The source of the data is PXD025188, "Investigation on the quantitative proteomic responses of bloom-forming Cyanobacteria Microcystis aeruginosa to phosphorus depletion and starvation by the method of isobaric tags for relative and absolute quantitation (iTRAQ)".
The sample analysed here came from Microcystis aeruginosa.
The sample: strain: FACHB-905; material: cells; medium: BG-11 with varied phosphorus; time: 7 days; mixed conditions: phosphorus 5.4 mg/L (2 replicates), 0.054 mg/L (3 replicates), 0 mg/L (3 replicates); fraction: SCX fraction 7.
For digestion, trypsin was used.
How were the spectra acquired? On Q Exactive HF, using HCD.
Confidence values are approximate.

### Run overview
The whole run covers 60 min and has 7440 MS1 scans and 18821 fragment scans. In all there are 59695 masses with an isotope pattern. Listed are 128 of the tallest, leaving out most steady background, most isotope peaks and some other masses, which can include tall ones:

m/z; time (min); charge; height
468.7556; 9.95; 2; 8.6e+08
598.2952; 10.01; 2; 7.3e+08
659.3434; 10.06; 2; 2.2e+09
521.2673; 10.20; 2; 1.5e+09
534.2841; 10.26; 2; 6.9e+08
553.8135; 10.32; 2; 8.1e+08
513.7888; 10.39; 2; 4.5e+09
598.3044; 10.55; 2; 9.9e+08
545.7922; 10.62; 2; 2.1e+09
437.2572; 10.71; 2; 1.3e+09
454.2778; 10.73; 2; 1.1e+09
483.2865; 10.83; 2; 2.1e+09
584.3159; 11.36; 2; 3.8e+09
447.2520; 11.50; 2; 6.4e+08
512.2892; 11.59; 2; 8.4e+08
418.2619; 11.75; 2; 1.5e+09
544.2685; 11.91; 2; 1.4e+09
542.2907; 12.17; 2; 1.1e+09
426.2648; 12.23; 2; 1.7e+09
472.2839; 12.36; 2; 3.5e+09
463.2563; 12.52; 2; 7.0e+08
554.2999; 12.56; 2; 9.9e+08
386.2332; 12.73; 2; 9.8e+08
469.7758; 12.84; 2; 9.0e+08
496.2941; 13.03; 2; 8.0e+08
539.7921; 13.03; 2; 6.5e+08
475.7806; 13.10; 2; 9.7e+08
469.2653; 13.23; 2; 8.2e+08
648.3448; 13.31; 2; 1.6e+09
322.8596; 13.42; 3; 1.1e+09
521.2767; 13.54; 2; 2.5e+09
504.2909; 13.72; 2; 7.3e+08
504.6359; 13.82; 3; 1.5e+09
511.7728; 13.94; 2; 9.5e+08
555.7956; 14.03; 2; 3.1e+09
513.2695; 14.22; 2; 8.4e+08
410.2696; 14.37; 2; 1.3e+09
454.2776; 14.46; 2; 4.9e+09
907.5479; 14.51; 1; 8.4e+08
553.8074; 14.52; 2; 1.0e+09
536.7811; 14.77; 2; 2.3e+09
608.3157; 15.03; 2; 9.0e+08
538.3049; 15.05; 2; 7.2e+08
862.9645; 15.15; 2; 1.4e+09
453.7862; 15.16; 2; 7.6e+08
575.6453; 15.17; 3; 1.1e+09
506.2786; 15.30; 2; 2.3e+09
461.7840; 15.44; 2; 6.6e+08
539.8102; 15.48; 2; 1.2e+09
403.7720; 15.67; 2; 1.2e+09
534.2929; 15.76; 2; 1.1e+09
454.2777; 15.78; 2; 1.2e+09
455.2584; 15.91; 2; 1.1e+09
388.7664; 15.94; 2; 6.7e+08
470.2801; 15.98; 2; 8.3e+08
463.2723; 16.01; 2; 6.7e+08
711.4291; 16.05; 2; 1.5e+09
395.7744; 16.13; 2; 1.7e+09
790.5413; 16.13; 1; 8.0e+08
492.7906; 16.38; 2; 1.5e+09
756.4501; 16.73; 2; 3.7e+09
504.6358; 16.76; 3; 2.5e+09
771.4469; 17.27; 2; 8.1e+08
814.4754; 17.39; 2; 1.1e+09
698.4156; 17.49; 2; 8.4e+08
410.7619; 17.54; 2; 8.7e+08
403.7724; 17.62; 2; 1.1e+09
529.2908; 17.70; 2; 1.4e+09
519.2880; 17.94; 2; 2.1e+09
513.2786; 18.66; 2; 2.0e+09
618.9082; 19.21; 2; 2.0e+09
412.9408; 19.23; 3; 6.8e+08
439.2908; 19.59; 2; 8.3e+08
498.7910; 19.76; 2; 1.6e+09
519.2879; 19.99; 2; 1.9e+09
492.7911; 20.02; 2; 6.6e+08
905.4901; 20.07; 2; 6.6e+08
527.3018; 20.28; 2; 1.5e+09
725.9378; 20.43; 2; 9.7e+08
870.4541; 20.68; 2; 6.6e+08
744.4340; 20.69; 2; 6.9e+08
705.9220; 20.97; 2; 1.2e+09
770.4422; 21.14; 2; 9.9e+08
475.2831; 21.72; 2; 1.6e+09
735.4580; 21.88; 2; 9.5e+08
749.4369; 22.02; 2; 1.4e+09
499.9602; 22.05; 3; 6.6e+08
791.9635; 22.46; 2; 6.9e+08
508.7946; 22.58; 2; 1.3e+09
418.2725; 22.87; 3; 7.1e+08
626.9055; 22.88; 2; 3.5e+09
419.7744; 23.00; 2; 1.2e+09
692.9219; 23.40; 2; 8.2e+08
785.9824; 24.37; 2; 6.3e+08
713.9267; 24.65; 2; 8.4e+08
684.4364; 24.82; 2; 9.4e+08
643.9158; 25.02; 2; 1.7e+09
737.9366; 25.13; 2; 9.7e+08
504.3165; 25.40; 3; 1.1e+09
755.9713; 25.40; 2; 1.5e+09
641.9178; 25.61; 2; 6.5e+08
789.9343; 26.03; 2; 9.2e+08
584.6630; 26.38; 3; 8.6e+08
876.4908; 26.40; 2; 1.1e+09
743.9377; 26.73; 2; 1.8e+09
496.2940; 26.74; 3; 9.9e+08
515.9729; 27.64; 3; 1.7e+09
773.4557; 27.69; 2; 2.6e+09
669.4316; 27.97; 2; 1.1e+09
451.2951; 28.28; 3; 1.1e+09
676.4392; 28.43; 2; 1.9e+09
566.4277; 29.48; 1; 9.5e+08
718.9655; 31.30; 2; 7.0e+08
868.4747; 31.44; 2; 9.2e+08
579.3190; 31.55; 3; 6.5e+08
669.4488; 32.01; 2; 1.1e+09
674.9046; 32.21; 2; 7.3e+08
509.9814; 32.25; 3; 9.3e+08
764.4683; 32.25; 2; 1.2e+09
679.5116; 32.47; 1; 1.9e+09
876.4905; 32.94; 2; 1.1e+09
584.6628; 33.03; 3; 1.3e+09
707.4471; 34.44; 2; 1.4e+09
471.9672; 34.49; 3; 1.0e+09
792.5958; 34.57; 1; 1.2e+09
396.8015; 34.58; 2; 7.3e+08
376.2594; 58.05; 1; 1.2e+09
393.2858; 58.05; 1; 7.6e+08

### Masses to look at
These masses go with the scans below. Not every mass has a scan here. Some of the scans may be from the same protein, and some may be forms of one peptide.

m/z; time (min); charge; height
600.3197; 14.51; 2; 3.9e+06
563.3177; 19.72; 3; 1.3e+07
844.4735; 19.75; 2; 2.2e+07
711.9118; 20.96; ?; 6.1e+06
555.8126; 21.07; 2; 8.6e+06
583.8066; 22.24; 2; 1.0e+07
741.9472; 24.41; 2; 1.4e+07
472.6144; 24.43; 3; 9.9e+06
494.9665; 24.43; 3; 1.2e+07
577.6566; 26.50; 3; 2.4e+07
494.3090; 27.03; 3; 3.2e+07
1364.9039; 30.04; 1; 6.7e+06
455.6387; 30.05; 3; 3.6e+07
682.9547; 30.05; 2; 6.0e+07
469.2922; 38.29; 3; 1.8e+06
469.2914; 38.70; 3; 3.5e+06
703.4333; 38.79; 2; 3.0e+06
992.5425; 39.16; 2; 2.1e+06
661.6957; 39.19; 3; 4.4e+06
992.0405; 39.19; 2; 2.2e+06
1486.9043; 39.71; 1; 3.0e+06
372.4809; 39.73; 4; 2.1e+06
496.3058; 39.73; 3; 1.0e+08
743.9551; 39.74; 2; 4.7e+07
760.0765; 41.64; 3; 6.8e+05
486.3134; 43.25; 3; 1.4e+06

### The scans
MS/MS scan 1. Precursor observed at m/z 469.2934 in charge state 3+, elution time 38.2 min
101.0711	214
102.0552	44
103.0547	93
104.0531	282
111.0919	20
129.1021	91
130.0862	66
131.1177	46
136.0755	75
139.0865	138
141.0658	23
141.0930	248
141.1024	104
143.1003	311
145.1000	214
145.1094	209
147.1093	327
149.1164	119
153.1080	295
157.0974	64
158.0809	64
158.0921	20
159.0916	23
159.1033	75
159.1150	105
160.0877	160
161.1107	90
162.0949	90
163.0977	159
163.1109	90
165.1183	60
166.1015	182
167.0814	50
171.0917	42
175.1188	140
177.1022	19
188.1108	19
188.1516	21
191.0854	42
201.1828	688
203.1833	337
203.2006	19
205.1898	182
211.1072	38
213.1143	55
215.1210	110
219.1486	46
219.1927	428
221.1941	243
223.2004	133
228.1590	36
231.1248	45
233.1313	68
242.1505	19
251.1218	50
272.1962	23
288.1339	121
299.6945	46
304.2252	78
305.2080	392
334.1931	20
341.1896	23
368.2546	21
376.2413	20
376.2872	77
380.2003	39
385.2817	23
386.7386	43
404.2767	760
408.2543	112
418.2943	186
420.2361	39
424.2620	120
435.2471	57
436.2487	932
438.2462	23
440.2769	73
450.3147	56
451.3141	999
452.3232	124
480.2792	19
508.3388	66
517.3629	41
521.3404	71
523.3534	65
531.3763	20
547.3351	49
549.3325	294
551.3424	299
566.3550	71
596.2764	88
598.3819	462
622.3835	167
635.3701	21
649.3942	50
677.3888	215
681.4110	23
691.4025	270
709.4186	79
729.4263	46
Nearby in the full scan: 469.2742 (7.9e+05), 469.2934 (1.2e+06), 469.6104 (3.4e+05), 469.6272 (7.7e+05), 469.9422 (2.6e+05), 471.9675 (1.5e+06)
Match: (+304.21)-VFASVFK(+304.21) 98%
Source protein: Alpha/beta fold family hydrolase (MAE_20520, B0JXP7)
Ion assignments:
m/z 299.6945: y2++
m/z 305.2080: whole tag
m/z 376.2872: a1
m/z 404.2767: b1
m/z 451.3141: y1
m/z 523.3534: a2
m/z 551.3424: b2
m/z 598.3819: y2
m/z 622.3835: b3
m/z 691.4025: b4-H2O
m/z 709.4186: b4

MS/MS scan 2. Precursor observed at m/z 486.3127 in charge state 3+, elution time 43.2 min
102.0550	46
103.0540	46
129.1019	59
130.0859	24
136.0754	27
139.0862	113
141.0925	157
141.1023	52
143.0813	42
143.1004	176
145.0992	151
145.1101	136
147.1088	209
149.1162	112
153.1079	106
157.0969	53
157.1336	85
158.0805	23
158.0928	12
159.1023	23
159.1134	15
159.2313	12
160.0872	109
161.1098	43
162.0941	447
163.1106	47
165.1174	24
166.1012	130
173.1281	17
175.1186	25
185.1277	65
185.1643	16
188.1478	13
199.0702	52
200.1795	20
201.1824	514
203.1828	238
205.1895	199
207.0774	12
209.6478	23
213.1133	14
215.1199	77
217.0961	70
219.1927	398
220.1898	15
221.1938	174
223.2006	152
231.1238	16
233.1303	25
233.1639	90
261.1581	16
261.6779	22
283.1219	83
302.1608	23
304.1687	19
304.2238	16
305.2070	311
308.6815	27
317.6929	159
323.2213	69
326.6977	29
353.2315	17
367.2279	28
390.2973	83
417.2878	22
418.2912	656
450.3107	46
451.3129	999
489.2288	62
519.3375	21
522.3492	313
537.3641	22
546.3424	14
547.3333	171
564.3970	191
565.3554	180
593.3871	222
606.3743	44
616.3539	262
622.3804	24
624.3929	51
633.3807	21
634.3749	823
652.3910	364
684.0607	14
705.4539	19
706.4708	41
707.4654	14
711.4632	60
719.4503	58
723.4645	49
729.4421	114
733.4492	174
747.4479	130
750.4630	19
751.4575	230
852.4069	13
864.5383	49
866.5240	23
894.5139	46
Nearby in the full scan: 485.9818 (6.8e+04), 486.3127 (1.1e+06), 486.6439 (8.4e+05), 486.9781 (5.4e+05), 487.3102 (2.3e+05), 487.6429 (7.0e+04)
Match: (+304.21)-IFSVLAAK(+304.21) 99%
Source protein: aspartate kinase (MAE_49560, B0JW35)
Ion assignments:
m/z 261.6779: y2++
m/z 305.2070: whole tag
m/z 390.2973: a1
m/z 418.2912: b1
m/z 451.3129: y1
m/z 522.3492: y2
m/z 537.3641: a2
m/z 565.3554: b2
m/z 593.3871: y3
m/z 624.3929: a3
m/z 634.3749: b3-H2O
m/z 652.3910: b3
m/z 706.4708: y4
m/z 723.4645: a4
m/z 733.4492: b4-H2O
m/z 751.4575: b4
m/z 864.5383: b5

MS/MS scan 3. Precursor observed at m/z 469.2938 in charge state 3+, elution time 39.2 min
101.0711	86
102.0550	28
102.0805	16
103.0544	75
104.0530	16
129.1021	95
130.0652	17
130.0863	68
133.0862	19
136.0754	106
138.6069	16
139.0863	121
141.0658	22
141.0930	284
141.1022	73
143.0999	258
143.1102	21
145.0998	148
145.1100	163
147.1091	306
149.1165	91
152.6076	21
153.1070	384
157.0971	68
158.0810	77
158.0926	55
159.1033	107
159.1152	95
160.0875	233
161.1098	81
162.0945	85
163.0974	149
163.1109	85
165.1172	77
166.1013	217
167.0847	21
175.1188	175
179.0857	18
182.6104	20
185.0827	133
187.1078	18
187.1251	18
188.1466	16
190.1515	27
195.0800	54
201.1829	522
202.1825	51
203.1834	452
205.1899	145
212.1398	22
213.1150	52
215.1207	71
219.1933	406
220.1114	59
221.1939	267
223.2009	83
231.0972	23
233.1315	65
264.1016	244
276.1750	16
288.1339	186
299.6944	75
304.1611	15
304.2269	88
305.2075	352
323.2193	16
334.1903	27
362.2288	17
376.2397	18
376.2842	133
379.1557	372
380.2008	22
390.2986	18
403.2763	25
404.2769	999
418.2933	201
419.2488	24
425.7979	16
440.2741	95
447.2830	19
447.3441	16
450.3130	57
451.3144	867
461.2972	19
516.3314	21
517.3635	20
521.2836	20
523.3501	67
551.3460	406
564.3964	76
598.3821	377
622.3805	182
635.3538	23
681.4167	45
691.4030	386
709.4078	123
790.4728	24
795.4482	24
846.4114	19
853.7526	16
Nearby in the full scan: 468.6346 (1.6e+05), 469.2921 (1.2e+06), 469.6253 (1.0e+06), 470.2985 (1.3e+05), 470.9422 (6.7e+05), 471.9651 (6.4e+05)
Same precursor as scan 1. The peaks in common include that scan's b1, b2, b3, b4, y1, y2 and y2++.
Match: (+304.21)-VFASVFK(+304.21) 98%
Source protein: Alpha/beta fold family hydrolase (MAE_20520, B0JXP7)
Ion assignments:
m/z 299.6944: y2++
m/z 305.2075: whole tag
m/z 376.2842: a1
m/z 404.2769: b1
m/z 451.3144: y1
m/z 523.3501: a2
m/z 551.3460: b2
m/z 598.3821: y2
m/z 622.3805: b3
m/z 681.4167: a4
m/z 691.4030: b4-H2O
m/z 709.4078: b4
m/z 790.4728: b5-H2O

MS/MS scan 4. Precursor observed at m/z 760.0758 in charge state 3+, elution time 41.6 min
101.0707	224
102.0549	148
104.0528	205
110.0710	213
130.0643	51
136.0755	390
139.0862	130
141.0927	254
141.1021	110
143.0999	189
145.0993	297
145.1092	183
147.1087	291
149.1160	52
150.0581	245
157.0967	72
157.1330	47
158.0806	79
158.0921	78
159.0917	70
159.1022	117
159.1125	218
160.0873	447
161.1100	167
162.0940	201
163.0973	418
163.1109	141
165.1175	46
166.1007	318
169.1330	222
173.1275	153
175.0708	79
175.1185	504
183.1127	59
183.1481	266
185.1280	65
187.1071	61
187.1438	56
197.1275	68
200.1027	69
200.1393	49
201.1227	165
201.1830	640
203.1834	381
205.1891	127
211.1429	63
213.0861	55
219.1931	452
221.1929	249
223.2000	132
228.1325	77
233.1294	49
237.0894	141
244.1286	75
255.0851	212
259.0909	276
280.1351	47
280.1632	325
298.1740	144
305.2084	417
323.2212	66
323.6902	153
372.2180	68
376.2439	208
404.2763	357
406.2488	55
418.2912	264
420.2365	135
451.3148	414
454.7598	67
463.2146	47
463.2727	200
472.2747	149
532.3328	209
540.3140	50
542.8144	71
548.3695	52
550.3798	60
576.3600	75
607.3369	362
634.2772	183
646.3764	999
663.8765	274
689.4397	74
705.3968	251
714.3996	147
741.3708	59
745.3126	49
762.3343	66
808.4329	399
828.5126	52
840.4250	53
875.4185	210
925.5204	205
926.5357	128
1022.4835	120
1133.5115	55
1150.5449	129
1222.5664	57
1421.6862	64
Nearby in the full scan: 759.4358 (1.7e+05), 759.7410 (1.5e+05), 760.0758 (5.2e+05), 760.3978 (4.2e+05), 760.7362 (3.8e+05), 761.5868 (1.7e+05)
Match: (+304.21)-VQNPISLAQFLQSQEDR isolated at M+1 99%
Source protein: Asparaginase (MAE_16860, B0JVH4)
Ion assignments:
m/z 101.0707: imm(Q)
m/z 102.0549: imm(E)
m/z 158.0921: y1-NH3
m/z 175.1185: y1
m/z 305.2084: whole tag
m/z 404.2763: b1
m/z 532.3328: b2
m/z 634.2772: y5
m/z 646.3764: b3
m/z 745.3126: y6-NH3
m/z 762.3343: y6
m/z 875.4185: y7
m/z 925.5204: b6-H2O
m/z 926.5357: b6-NH3
m/z 1022.4835: y8
m/z 1133.5115: y9-NH3
m/z 1150.5449: y9
m/z 1421.6862: y12

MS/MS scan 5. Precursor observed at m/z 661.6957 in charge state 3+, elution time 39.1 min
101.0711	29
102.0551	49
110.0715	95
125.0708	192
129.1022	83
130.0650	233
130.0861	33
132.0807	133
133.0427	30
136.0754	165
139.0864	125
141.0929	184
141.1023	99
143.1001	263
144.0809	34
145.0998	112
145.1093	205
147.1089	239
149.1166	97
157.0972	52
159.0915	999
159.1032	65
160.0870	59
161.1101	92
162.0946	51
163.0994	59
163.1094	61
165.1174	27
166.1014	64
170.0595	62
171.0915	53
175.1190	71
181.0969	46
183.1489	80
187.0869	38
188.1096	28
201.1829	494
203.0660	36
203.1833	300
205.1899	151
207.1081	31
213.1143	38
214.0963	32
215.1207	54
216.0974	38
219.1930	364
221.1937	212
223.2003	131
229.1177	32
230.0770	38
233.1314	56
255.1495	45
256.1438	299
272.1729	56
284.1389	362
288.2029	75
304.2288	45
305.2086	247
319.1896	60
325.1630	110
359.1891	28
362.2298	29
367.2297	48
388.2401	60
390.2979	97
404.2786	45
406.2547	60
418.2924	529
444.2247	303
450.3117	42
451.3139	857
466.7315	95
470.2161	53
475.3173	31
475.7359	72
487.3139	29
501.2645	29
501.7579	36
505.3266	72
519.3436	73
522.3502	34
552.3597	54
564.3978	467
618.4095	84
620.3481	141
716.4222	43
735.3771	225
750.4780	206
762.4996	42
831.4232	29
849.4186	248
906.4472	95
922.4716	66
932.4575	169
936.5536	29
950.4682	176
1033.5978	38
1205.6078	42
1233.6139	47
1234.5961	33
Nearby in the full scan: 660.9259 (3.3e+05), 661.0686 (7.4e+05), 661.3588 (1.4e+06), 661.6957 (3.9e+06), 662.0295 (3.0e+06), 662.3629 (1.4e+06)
Match: (+304.21)-ISDDNTPWWLK(+304.21) 99%
Source protein: DUF1816 domain-containing protein (MAE_51310, B0JX66)
Ion assignments:
m/z 159.0915: imm(W)
m/z 305.2086: whole tag
m/z 367.2297: y3-NH3++
m/z 390.2979: a1
m/z 418.2924: b1
m/z 451.3139: y1
m/z 470.2161: internal PWW
m/z 487.3139: b2-H2O
m/z 505.3266: b2
m/z 564.3978: y2
m/z 620.3481: b3
m/z 735.3771: b4
m/z 750.4780: y3
m/z 849.4186: b5
m/z 922.4716: a6
m/z 932.4575: b6-H2O
m/z 936.5536: y4
m/z 950.4682: b6
m/z 1033.5978: y5
m/z 1205.6078: a8
m/z 1233.6139: b8

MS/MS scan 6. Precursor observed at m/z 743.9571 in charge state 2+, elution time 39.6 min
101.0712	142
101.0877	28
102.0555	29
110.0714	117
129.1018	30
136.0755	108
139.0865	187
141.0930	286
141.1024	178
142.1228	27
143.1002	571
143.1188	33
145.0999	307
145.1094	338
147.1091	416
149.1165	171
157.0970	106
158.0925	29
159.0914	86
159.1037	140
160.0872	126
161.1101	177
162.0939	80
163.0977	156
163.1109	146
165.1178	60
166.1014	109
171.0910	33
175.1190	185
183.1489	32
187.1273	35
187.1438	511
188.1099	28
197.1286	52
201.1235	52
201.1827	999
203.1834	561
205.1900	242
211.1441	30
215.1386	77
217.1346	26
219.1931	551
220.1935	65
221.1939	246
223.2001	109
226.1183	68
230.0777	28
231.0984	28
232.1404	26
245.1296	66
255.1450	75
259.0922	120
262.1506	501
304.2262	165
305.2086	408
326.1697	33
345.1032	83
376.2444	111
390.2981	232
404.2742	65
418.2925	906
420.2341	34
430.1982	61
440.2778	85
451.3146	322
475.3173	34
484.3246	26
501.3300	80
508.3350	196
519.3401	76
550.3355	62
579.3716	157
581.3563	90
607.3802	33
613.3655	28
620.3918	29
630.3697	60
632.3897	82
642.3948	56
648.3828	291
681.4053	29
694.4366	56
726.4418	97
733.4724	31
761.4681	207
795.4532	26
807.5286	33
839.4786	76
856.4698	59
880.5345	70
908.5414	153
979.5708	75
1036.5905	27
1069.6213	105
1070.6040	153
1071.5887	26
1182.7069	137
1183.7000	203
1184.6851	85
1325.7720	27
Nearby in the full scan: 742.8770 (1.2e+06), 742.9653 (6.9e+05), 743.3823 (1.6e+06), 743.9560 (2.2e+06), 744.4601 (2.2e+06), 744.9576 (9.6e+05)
Match: (+304.21)-LTELFAGK(+304.21) 99%
Source protein: Methionine synthase (metH, B0JFV5)
Ion assignments:
m/z 102.0555: imm(E)
m/z 305.2086: whole tag
m/z 390.2981: a1
m/z 418.2925: b1
m/z 451.3146: y1
m/z 501.3300: b2-H2O
m/z 508.3350: y2
m/z 519.3401: b2
m/z 579.3716: y3
m/z 620.3918: a3
m/z 630.3697: b3-H2O
m/z 648.3828: b3
m/z 726.4418: y4
m/z 733.4724: a4
m/z 761.4681: b4
m/z 880.5345: a5
m/z 908.5414: b5
m/z 979.5708: b6
m/z 1036.5905: b7
m/z 1069.6213: y7

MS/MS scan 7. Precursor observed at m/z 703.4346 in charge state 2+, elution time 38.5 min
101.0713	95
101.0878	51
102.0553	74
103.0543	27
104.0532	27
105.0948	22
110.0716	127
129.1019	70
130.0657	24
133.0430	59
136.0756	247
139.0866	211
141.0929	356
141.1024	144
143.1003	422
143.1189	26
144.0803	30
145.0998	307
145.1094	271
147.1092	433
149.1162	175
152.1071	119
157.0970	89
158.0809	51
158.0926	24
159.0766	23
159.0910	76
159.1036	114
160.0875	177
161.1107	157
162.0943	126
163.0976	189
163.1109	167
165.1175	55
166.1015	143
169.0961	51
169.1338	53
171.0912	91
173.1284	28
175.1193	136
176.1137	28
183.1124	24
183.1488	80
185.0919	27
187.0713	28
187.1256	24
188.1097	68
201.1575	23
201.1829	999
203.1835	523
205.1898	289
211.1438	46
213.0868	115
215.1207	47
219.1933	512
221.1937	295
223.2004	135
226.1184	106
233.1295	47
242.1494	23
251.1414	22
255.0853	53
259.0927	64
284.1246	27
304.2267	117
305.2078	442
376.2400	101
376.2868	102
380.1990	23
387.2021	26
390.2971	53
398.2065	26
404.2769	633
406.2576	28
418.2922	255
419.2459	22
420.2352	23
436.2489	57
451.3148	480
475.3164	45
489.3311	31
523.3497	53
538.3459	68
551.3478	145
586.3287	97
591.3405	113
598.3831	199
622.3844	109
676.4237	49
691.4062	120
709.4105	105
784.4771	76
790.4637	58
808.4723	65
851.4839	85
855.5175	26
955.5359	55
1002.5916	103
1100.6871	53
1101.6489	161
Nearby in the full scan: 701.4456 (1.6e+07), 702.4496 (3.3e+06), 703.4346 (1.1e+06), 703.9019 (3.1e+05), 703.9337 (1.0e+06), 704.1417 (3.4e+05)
The same neutral mass as scan 1, in a different charge state and at about the same time. Shared peaks include that scan's b1, b2, b3, b4, y1 and y2.
Match: (+304.21)-VFASVFK(+304.21) 98%
Source protein: Alpha/beta fold family hydrolase (MAE_20520, B0JXP7)
Ion assignments:
m/z 305.2078: whole tag
m/z 376.2868: a1
m/z 404.2769: b1
m/z 451.3148: y1
m/z 523.3497: a2
m/z 551.3478: b2
m/z 598.3831: y2
m/z 622.3844: b3
m/z 691.4062: b4-H2O
m/z 709.4105: b4
m/z 784.4771: y4
m/z 790.4637: b5-H2O
m/z 808.4723: b5
m/z 855.5175: y5
m/z 955.5359: b6
m/z 1002.5916: y6

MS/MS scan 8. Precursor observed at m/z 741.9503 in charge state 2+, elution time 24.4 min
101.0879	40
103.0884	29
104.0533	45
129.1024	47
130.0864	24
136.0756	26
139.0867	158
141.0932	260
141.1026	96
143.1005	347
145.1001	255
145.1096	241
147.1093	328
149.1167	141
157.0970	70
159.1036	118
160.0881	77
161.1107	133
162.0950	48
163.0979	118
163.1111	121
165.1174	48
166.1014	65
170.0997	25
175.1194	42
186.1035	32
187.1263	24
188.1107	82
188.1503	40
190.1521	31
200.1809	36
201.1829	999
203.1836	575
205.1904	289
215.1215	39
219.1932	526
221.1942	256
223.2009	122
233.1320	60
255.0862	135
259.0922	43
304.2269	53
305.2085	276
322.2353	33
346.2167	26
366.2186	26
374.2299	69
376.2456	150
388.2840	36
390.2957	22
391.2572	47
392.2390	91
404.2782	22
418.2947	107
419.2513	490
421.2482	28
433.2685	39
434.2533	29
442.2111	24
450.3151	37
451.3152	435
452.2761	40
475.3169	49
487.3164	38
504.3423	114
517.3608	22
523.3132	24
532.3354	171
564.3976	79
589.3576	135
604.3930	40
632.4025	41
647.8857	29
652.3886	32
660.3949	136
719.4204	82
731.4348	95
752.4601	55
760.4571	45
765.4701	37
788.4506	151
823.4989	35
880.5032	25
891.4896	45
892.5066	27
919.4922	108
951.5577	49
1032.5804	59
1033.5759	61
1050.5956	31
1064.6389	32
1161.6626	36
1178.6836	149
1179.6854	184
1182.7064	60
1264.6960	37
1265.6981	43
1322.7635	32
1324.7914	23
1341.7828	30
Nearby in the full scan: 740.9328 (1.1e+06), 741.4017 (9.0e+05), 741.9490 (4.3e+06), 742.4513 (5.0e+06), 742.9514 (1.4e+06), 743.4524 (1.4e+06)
Match: (+304.21)-NLGAAGMLK(+304.21) 99%
Source protein: Glucose-6-phosphate 1-dehydrogenase (zwf, B0JT83)
Ion assignments:
m/z 104.0533: imm(M)
m/z 305.2085: whole tag
m/z 391.2572: a1
m/z 419.2513: b1
m/z 451.3152: y1
m/z 504.3423: a2
m/z 532.3354: b2
m/z 564.3976: y2
m/z 589.3576: b3
m/z 632.4025: a4
m/z 660.3949: b4
m/z 731.4348: b5
m/z 752.4601: y4
m/z 760.4571: a6
m/z 788.4506: b6
m/z 823.4989: y5
m/z 919.4922: b7
m/z 951.5577: y7
m/z 1032.5804: b8
m/z 1033.5759: b8 iso1
m/z 1064.6389: y8

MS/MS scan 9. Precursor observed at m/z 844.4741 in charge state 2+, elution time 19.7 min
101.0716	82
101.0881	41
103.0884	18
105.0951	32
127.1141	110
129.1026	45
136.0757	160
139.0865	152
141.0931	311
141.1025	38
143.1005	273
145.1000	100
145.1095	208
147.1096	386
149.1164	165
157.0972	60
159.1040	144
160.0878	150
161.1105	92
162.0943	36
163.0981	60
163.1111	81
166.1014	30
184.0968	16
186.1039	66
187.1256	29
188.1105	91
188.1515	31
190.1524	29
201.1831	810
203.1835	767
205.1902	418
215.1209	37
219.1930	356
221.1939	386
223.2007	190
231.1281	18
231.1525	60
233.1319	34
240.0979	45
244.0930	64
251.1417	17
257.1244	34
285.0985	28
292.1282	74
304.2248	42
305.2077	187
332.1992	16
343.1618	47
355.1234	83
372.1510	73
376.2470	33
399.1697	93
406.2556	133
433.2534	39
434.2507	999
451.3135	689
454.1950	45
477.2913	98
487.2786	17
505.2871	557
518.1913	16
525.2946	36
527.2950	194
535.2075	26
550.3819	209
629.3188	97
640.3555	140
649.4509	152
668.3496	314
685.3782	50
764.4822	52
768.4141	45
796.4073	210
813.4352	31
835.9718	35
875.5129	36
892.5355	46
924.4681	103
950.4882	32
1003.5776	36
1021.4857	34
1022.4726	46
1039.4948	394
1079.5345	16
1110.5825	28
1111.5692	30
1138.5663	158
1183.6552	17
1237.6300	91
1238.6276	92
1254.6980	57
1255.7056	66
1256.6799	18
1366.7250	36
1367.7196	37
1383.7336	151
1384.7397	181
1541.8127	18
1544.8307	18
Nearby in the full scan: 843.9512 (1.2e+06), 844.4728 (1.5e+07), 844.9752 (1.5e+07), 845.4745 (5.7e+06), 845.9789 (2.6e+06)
Match: (+304.21)-EAYQQDVVK(+304.21) 99%
Source protein: Uncharacterized protein (MAE_61700, B0JKD8)
Ion assignments:
m/z 101.0716: imm(Q)
m/z 136.0757: imm(Y)
m/z 343.1618: internal QDV
m/z 372.1510: internal QQD
m/z 406.2556: a1
m/z 434.2507: b1
m/z 451.3135: y1
m/z 477.2913: a2
m/z 487.2786: b2-H2O
m/z 505.2871: b2
m/z 535.2075: internal YQQD
m/z 550.3819: y2
m/z 640.3555: a3
m/z 649.4509: y3
m/z 668.3496: b3
m/z 764.4822: y4
m/z 768.4141: a4
m/z 796.4073: b4
m/z 835.9718: prec-NH3++
m/z 875.5129: y5-NH3
m/z 892.5355: y5
m/z 924.4681: b5
m/z 1003.5776: y6-NH3
m/z 1021.4857: b6-H2O
m/z 1022.4726: b6-NH3
m/z 1039.4948: b6
m/z 1138.5663: b7
m/z 1183.6552: y7
m/z 1237.6300: b8
m/z 1238.6276: b8 iso1
m/z 1254.6980: y8
m/z 1255.7056: y8 iso1

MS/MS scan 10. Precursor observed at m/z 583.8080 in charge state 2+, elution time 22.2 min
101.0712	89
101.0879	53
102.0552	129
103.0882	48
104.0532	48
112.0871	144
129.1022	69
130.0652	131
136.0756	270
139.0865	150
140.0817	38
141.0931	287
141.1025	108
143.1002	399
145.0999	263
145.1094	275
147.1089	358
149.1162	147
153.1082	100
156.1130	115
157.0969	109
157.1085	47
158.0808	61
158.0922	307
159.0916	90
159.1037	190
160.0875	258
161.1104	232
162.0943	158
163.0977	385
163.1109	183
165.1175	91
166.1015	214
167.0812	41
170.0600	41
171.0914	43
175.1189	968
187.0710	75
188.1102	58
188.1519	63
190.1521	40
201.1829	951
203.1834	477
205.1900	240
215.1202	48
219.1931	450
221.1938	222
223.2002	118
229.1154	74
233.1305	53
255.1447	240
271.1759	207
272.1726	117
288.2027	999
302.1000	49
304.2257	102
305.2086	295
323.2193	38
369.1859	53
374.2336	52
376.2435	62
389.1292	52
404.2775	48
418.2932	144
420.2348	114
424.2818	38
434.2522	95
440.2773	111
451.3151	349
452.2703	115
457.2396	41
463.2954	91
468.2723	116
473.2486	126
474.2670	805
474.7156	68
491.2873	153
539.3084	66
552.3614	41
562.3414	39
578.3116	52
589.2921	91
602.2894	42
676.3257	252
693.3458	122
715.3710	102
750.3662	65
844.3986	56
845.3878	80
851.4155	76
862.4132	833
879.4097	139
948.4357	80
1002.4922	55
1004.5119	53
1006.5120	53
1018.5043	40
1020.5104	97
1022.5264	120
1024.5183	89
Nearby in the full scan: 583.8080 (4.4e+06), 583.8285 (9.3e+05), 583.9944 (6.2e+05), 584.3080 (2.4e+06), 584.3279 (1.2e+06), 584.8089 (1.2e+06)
Match: (+304.21)-WSDGELR 85%
Source protein: inositol-phosphate phosphatase (MAE_06450, B0JPF6)
Ion assignments:
m/z 102.0552: imm(E)
m/z 112.0871: imm(R-NH3)
m/z 157.1085: y1-H2O
m/z 158.0922: y1-NH3
m/z 159.0916: imm(W)
m/z 175.1189: y1
m/z 271.1759: y2-NH3
m/z 288.2027: y2
m/z 302.1000: internal DGE
m/z 389.1292: internal SDGE
m/z 457.2396: y4-NH3
m/z 463.2954: a1
m/z 474.2670: y4
m/z 491.2873: b1
m/z 589.2921: y5
m/z 676.3257: y6
m/z 693.3458: b3
m/z 750.3662: b4
m/z 851.4155: a5
m/z 879.4097: b5

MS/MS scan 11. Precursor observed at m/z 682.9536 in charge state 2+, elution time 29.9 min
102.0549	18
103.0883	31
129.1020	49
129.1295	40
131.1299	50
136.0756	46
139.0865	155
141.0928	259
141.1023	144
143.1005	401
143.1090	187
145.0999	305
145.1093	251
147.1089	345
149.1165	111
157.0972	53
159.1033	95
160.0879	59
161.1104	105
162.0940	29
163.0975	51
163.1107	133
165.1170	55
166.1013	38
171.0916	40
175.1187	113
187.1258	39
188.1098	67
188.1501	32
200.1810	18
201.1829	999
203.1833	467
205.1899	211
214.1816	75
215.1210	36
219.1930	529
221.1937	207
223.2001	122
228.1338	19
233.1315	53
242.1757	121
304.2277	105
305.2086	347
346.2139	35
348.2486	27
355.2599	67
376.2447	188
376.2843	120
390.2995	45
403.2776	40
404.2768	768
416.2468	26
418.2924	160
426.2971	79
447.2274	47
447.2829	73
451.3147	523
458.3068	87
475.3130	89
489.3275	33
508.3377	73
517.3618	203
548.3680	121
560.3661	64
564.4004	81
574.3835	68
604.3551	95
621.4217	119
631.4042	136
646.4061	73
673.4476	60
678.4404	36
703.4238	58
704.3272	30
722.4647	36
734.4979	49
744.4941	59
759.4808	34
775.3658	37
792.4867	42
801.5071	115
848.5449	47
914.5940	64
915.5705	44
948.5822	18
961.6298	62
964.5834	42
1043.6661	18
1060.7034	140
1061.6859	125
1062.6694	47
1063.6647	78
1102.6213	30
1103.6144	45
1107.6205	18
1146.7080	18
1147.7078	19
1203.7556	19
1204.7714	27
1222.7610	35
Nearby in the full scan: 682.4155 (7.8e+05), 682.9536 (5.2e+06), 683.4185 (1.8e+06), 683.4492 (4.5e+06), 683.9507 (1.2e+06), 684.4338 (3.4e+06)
Match: (+304.21)-VINLGIK(+304.21) 99%
Source protein: Methionine synthase (metH, B0JFV5)
Ion assignments:
m/z 305.2086: whole tag
m/z 376.2843: a1
m/z 404.2768: b1
m/z 451.3147: y1
m/z 517.3618: b2
m/z 564.4004: y2
m/z 621.4217: y3
m/z 631.4042: b3
m/z 734.4979: y4
m/z 744.4941: b4
m/z 801.5071: b5
m/z 848.5449: y5
m/z 914.5940: b6
m/z 961.6298: y6

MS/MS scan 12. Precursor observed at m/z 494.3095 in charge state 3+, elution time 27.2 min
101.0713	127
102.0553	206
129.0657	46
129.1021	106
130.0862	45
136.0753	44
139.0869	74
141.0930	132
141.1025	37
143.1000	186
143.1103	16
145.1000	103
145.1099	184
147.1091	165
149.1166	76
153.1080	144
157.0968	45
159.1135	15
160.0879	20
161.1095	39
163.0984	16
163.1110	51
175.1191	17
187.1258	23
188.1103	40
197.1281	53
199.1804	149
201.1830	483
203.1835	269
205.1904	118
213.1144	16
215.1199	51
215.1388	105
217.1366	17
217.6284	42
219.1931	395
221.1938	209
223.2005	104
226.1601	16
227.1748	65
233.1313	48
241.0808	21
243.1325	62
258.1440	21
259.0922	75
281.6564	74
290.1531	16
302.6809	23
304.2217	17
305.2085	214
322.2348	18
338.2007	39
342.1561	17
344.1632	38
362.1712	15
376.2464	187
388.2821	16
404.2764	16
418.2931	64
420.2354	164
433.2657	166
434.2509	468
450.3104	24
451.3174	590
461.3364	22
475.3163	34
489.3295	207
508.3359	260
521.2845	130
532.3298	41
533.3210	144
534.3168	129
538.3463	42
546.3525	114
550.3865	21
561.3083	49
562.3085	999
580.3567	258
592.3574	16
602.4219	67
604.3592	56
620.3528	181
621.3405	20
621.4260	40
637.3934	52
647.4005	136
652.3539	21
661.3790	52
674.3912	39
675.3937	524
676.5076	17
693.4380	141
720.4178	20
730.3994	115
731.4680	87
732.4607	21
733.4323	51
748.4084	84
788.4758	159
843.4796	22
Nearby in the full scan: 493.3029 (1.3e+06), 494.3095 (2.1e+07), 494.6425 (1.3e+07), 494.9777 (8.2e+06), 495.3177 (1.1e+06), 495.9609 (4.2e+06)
Match: (+304.21)-EQILLEK(+304.21) 85% / (+304.21)-EQLLIEK(+304.21) 10%
Source protein: site-specific DNA-methyltransferase (adenine-specific) (MAE_51210, B0JX56)
Ion assignments (top candidate):
m/z 101.0713: imm(Q)
m/z 102.0553: imm(E)
m/z 226.1601: y1++
m/z 305.2085: whole tag
m/z 434.2509: b1
m/z 451.3174: y1
m/z 534.3168: a2
m/z 562.3085: b2
m/z 580.3567: y2
m/z 647.4005: a3
m/z 675.3937: b3
m/z 693.4380: y3
m/z 788.4758: b4

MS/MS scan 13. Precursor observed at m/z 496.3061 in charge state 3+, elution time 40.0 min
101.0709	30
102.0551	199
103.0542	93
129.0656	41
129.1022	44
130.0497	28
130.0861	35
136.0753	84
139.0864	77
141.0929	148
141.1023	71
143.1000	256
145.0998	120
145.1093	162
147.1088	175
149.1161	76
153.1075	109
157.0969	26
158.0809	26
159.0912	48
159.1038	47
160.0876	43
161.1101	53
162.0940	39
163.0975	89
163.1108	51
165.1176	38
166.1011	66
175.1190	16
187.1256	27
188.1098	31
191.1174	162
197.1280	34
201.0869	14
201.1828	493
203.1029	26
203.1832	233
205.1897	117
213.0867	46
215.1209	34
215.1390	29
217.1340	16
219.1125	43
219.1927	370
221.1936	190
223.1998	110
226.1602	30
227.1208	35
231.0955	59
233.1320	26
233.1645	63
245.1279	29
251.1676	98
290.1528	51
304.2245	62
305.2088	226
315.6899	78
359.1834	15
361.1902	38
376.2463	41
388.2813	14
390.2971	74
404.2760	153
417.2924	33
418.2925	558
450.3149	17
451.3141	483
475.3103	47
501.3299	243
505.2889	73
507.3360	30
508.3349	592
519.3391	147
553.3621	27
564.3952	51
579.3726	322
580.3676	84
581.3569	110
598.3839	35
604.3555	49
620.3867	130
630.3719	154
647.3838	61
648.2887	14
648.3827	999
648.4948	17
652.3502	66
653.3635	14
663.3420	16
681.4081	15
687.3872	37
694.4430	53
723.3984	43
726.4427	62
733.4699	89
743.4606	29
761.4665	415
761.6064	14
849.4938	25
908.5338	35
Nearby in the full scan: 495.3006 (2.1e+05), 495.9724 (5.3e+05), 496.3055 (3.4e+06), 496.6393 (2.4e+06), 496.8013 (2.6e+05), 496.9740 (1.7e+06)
Same neutral mass as scan 6, at another charge and at about the same time. Recurring here: scan 6's b2, b3, b4, b5, y1, y2, y3 and y4.
Match: (+304.21)-LTELFAGK(+304.21) 99%
Source protein: Methionine synthase (metH, B0JFV5)
Ion assignments:
m/z 101.0709: internal AG-CO
m/z 102.0551: imm(E)
m/z 129.0656: internal AG
m/z 191.1174: internal FA-CO
m/z 203.1029: internal TE-CO
m/z 213.0867: internal TE-H2O
m/z 219.1125: internal FA
m/z 226.1602: y1++
m/z 231.0955: internal TE
m/z 305.2088: whole tag
m/z 390.2971: a1
m/z 418.2925: b1
m/z 451.3141: y1
m/z 501.3299: b2-H2O
m/z 508.3349: y2
m/z 519.3391: b2
m/z 579.3726: y3
m/z 620.3867: a3
m/z 630.3719: b3-H2O
m/z 648.3827: b3
m/z 726.4427: y4
m/z 733.4699: a4
m/z 743.4606: b4-H2O
m/z 761.4665: b4
m/z 908.5338: b5

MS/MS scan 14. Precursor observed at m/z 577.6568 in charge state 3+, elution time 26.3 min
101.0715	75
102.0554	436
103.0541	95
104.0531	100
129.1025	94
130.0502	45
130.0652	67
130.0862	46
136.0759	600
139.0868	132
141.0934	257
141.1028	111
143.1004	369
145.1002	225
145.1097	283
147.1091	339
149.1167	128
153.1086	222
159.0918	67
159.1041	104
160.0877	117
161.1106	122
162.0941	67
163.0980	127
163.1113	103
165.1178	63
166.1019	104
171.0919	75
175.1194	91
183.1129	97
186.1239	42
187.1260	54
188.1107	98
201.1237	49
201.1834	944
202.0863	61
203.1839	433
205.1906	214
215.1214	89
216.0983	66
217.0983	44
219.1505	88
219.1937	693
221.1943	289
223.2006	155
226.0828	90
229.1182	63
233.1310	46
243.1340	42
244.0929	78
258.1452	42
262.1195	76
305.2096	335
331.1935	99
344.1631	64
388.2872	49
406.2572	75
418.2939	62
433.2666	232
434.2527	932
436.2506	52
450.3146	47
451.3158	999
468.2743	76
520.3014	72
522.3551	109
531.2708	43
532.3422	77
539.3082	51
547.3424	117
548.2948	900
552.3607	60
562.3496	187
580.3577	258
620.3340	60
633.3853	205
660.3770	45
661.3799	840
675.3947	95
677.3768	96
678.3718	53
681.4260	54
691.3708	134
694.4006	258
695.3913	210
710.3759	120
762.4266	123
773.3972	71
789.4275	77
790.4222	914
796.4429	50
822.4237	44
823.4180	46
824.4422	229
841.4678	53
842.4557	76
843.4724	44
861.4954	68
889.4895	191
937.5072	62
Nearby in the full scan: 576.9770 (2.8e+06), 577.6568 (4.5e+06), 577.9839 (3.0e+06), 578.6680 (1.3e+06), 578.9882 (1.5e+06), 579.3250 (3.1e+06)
Match: (+304.21)-ENLEVFNEK(+304.21) isolated at M+1 99%
Source protein: Methionine synthase (metH, B0JFV5)
Ion assignments:
m/z 102.0554: imm(E)
m/z 305.2096: whole tag
m/z 406.2572: a1
m/z 434.2527: b1
m/z 451.3158: y1
m/z 520.3014: a2
m/z 531.2708: b2-NH3
m/z 548.2948: b2
m/z 562.3496: y2-H2O
m/z 580.3577: y2
m/z 633.3853: a3
m/z 661.3799: b3
m/z 677.3768: y3-NH3
m/z 694.4006: y3
m/z 762.4266: a4
m/z 773.3972: b4-NH3
m/z 790.4222: b4
m/z 824.4422: y4-NH3
m/z 841.4678: y4
m/z 861.4954: a5
m/z 889.4895: b5

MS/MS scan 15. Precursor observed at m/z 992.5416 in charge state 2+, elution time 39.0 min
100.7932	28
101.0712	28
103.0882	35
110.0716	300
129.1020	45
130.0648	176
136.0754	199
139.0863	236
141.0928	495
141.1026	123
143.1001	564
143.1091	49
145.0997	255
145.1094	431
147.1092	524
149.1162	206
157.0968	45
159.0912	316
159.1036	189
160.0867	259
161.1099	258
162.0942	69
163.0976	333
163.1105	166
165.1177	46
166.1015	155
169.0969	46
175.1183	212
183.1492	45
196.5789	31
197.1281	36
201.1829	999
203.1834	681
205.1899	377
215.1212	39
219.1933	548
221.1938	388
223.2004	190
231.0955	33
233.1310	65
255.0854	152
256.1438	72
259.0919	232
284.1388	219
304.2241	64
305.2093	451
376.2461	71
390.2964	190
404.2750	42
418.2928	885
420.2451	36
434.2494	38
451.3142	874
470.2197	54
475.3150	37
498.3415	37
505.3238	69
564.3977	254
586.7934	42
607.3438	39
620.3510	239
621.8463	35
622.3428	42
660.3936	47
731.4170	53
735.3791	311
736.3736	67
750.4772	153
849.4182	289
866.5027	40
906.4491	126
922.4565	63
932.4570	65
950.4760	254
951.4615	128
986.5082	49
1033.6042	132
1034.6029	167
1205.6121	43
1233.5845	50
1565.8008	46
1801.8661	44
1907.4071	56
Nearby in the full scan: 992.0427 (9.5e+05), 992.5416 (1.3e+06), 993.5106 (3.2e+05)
Match: (+304.21)-ISDDNTPWWLK(+304.21) isolated at M+1 99%
Source protein: DUF1816 domain-containing protein (MAE_51310, B0JX66)
Ion assignments:
m/z 159.0912: imm(W)
m/z 305.2093: whole tag
m/z 390.2964: a1
m/z 418.2928: b1
m/z 451.3142: y1
m/z 505.3238: b2
m/z 564.3977: y2
m/z 620.3510: b3
m/z 735.3791: b4
m/z 750.4772: y3
m/z 849.4182: b5
m/z 932.4570: b6-H2O
m/z 1033.6042: y5
m/z 1034.6029: y5 iso1
m/z 1233.5845: b8

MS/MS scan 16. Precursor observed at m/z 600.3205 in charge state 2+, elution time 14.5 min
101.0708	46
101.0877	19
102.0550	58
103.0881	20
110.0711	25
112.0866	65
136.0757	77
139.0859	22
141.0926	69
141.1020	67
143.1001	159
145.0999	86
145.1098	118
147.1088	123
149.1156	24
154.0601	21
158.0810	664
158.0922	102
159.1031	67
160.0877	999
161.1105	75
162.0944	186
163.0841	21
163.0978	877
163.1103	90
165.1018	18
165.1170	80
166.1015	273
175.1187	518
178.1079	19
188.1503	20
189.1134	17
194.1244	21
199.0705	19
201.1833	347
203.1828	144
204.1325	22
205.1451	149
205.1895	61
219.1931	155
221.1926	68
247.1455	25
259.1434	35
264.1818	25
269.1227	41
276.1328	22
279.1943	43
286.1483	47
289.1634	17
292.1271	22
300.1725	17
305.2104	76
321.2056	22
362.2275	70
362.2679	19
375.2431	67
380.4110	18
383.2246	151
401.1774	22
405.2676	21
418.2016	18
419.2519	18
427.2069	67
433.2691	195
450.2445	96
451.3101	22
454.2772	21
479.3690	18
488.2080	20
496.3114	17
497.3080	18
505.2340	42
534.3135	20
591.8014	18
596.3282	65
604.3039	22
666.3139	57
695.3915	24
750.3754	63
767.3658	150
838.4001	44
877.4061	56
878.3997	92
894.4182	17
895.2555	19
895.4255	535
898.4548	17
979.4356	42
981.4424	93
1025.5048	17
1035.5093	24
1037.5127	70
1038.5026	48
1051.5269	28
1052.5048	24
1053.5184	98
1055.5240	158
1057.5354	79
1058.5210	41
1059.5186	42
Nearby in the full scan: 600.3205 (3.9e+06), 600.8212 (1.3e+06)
Match: (+304.21)-GAYVSGGER 80%
Source protein: ABC-transporter ATP-binding protein (MAE_51260, B0JX61), if the peptide is right
Ion assignments:
m/z 102.0550: imm(E)
m/z 112.0866: imm(R-NH3)
m/z 136.0757: imm(Y)
m/z 158.0922: y1-NH3
m/z 175.1187: y1
m/z 286.1483: y2-H2O
m/z 305.2104: whole tag
m/z 362.2275: b1
m/z 401.1774: y4-NH3
m/z 405.2676: a2
m/z 418.2016: y4
m/z 433.2691: b2
m/z 488.2080: y5-NH3
m/z 505.2340: y5
m/z 591.8014: prec-NH3++
m/z 596.3282: b3
m/z 604.3039: y6
m/z 695.3915: b4
m/z 767.3658: y7
m/z 838.4001: y8
m/z 1025.5048: b8

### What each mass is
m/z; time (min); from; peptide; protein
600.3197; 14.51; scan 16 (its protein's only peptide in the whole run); (+304.21)-GAYVSGGER (uncertain); ABC-transporter ATP-binding protein (B0JX61), if the peptide is right (rests on one peptide)
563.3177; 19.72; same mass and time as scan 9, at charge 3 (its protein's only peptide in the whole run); (+304.21)-EAYQQDVVK(+304.21); Uncharacterized protein (B0JKD8) (rests on one peptide)
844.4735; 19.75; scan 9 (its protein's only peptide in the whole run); (+304.21)-EAYQQDVVK(+304.21); Uncharacterized protein (B0JKD8) (rests on one peptide)
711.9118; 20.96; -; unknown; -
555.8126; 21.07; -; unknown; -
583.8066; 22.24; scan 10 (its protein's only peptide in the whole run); (+304.21)-WSDGELR; inositol-phosphate phosphatase (B0JPF6) (rests on one peptide)
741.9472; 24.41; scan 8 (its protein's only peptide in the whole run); (+304.21)-NLGAAGMLK(+304.21); zwf (rests on one peptide)
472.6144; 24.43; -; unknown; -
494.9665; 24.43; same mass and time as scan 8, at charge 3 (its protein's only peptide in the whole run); (+304.21)-NLGAAGMLK(+304.21); zwf (rests on one peptide)
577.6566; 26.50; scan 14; (+304.21)-ENLEVFNEK(+304.21) isolated at M+1; metH
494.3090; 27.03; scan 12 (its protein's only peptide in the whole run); (+304.21)-EQILLEK(+304.21); site-specific DNA-methyltransferase (adenine-specific) (B0JX56) (rests on one peptide)
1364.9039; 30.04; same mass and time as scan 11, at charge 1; (+304.21)-VINLGIK(+304.21); metH
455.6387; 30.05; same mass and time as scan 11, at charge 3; (+304.21)-VINLGIK(+304.21); metH
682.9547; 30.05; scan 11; (+304.21)-VINLGIK(+304.21); metH
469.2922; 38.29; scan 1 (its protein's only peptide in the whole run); (+304.21)-VFASVFK(+304.21); Alpha/beta fold family hydrolase (B0JXP7) (rests on one peptide)
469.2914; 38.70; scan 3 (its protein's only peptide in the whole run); (+304.21)-VFASVFK(+304.21); Alpha/beta fold family hydrolase (B0JXP7) (rests on one peptide)
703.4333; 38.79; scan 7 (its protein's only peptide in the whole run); (+304.21)-VFASVFK(+304.21); Alpha/beta fold family hydrolase (B0JXP7) (rests on one peptide)
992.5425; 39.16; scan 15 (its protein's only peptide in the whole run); (+304.21)-ISDDNTPWWLK(+304.21) isolated at M+1; DUF1816 domain-containing protein (B0JX66) (rests on one peptide)
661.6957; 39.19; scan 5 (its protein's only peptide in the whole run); (+304.21)-ISDDNTPWWLK(+304.21); DUF1816 domain-containing protein (B0JX66) (rests on one peptide)
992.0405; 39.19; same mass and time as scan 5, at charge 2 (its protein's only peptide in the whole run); (+304.21)-ISDDNTPWWLK(+304.21); DUF1816 domain-containing protein (B0JX66) (rests on one peptide)
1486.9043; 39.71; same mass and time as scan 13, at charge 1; (+304.21)-LTELFAGK(+304.21); metH
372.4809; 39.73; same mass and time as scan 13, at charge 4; (+304.21)-LTELFAGK(+304.21); metH
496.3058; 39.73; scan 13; (+304.21)-LTELFAGK(+304.21); metH
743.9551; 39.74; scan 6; (+304.21)-LTELFAGK(+304.21); metH
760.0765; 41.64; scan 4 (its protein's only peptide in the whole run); (+304.21)-VQNPISLAQFLQSQEDR isolated at M+1; Asparaginase (B0JVH4) (rests on one peptide)
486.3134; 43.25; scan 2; (+304.21)-IFSVLAAK(+304.21); aspartate kinase (B0JW35)

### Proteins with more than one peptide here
- Scans 6, 11, 13 and 14: 3 peptides of Methionine synthase (metH, B0JFV5). These scans cover residues 617-624, 755-761 and 794-802 of its 1187 residues.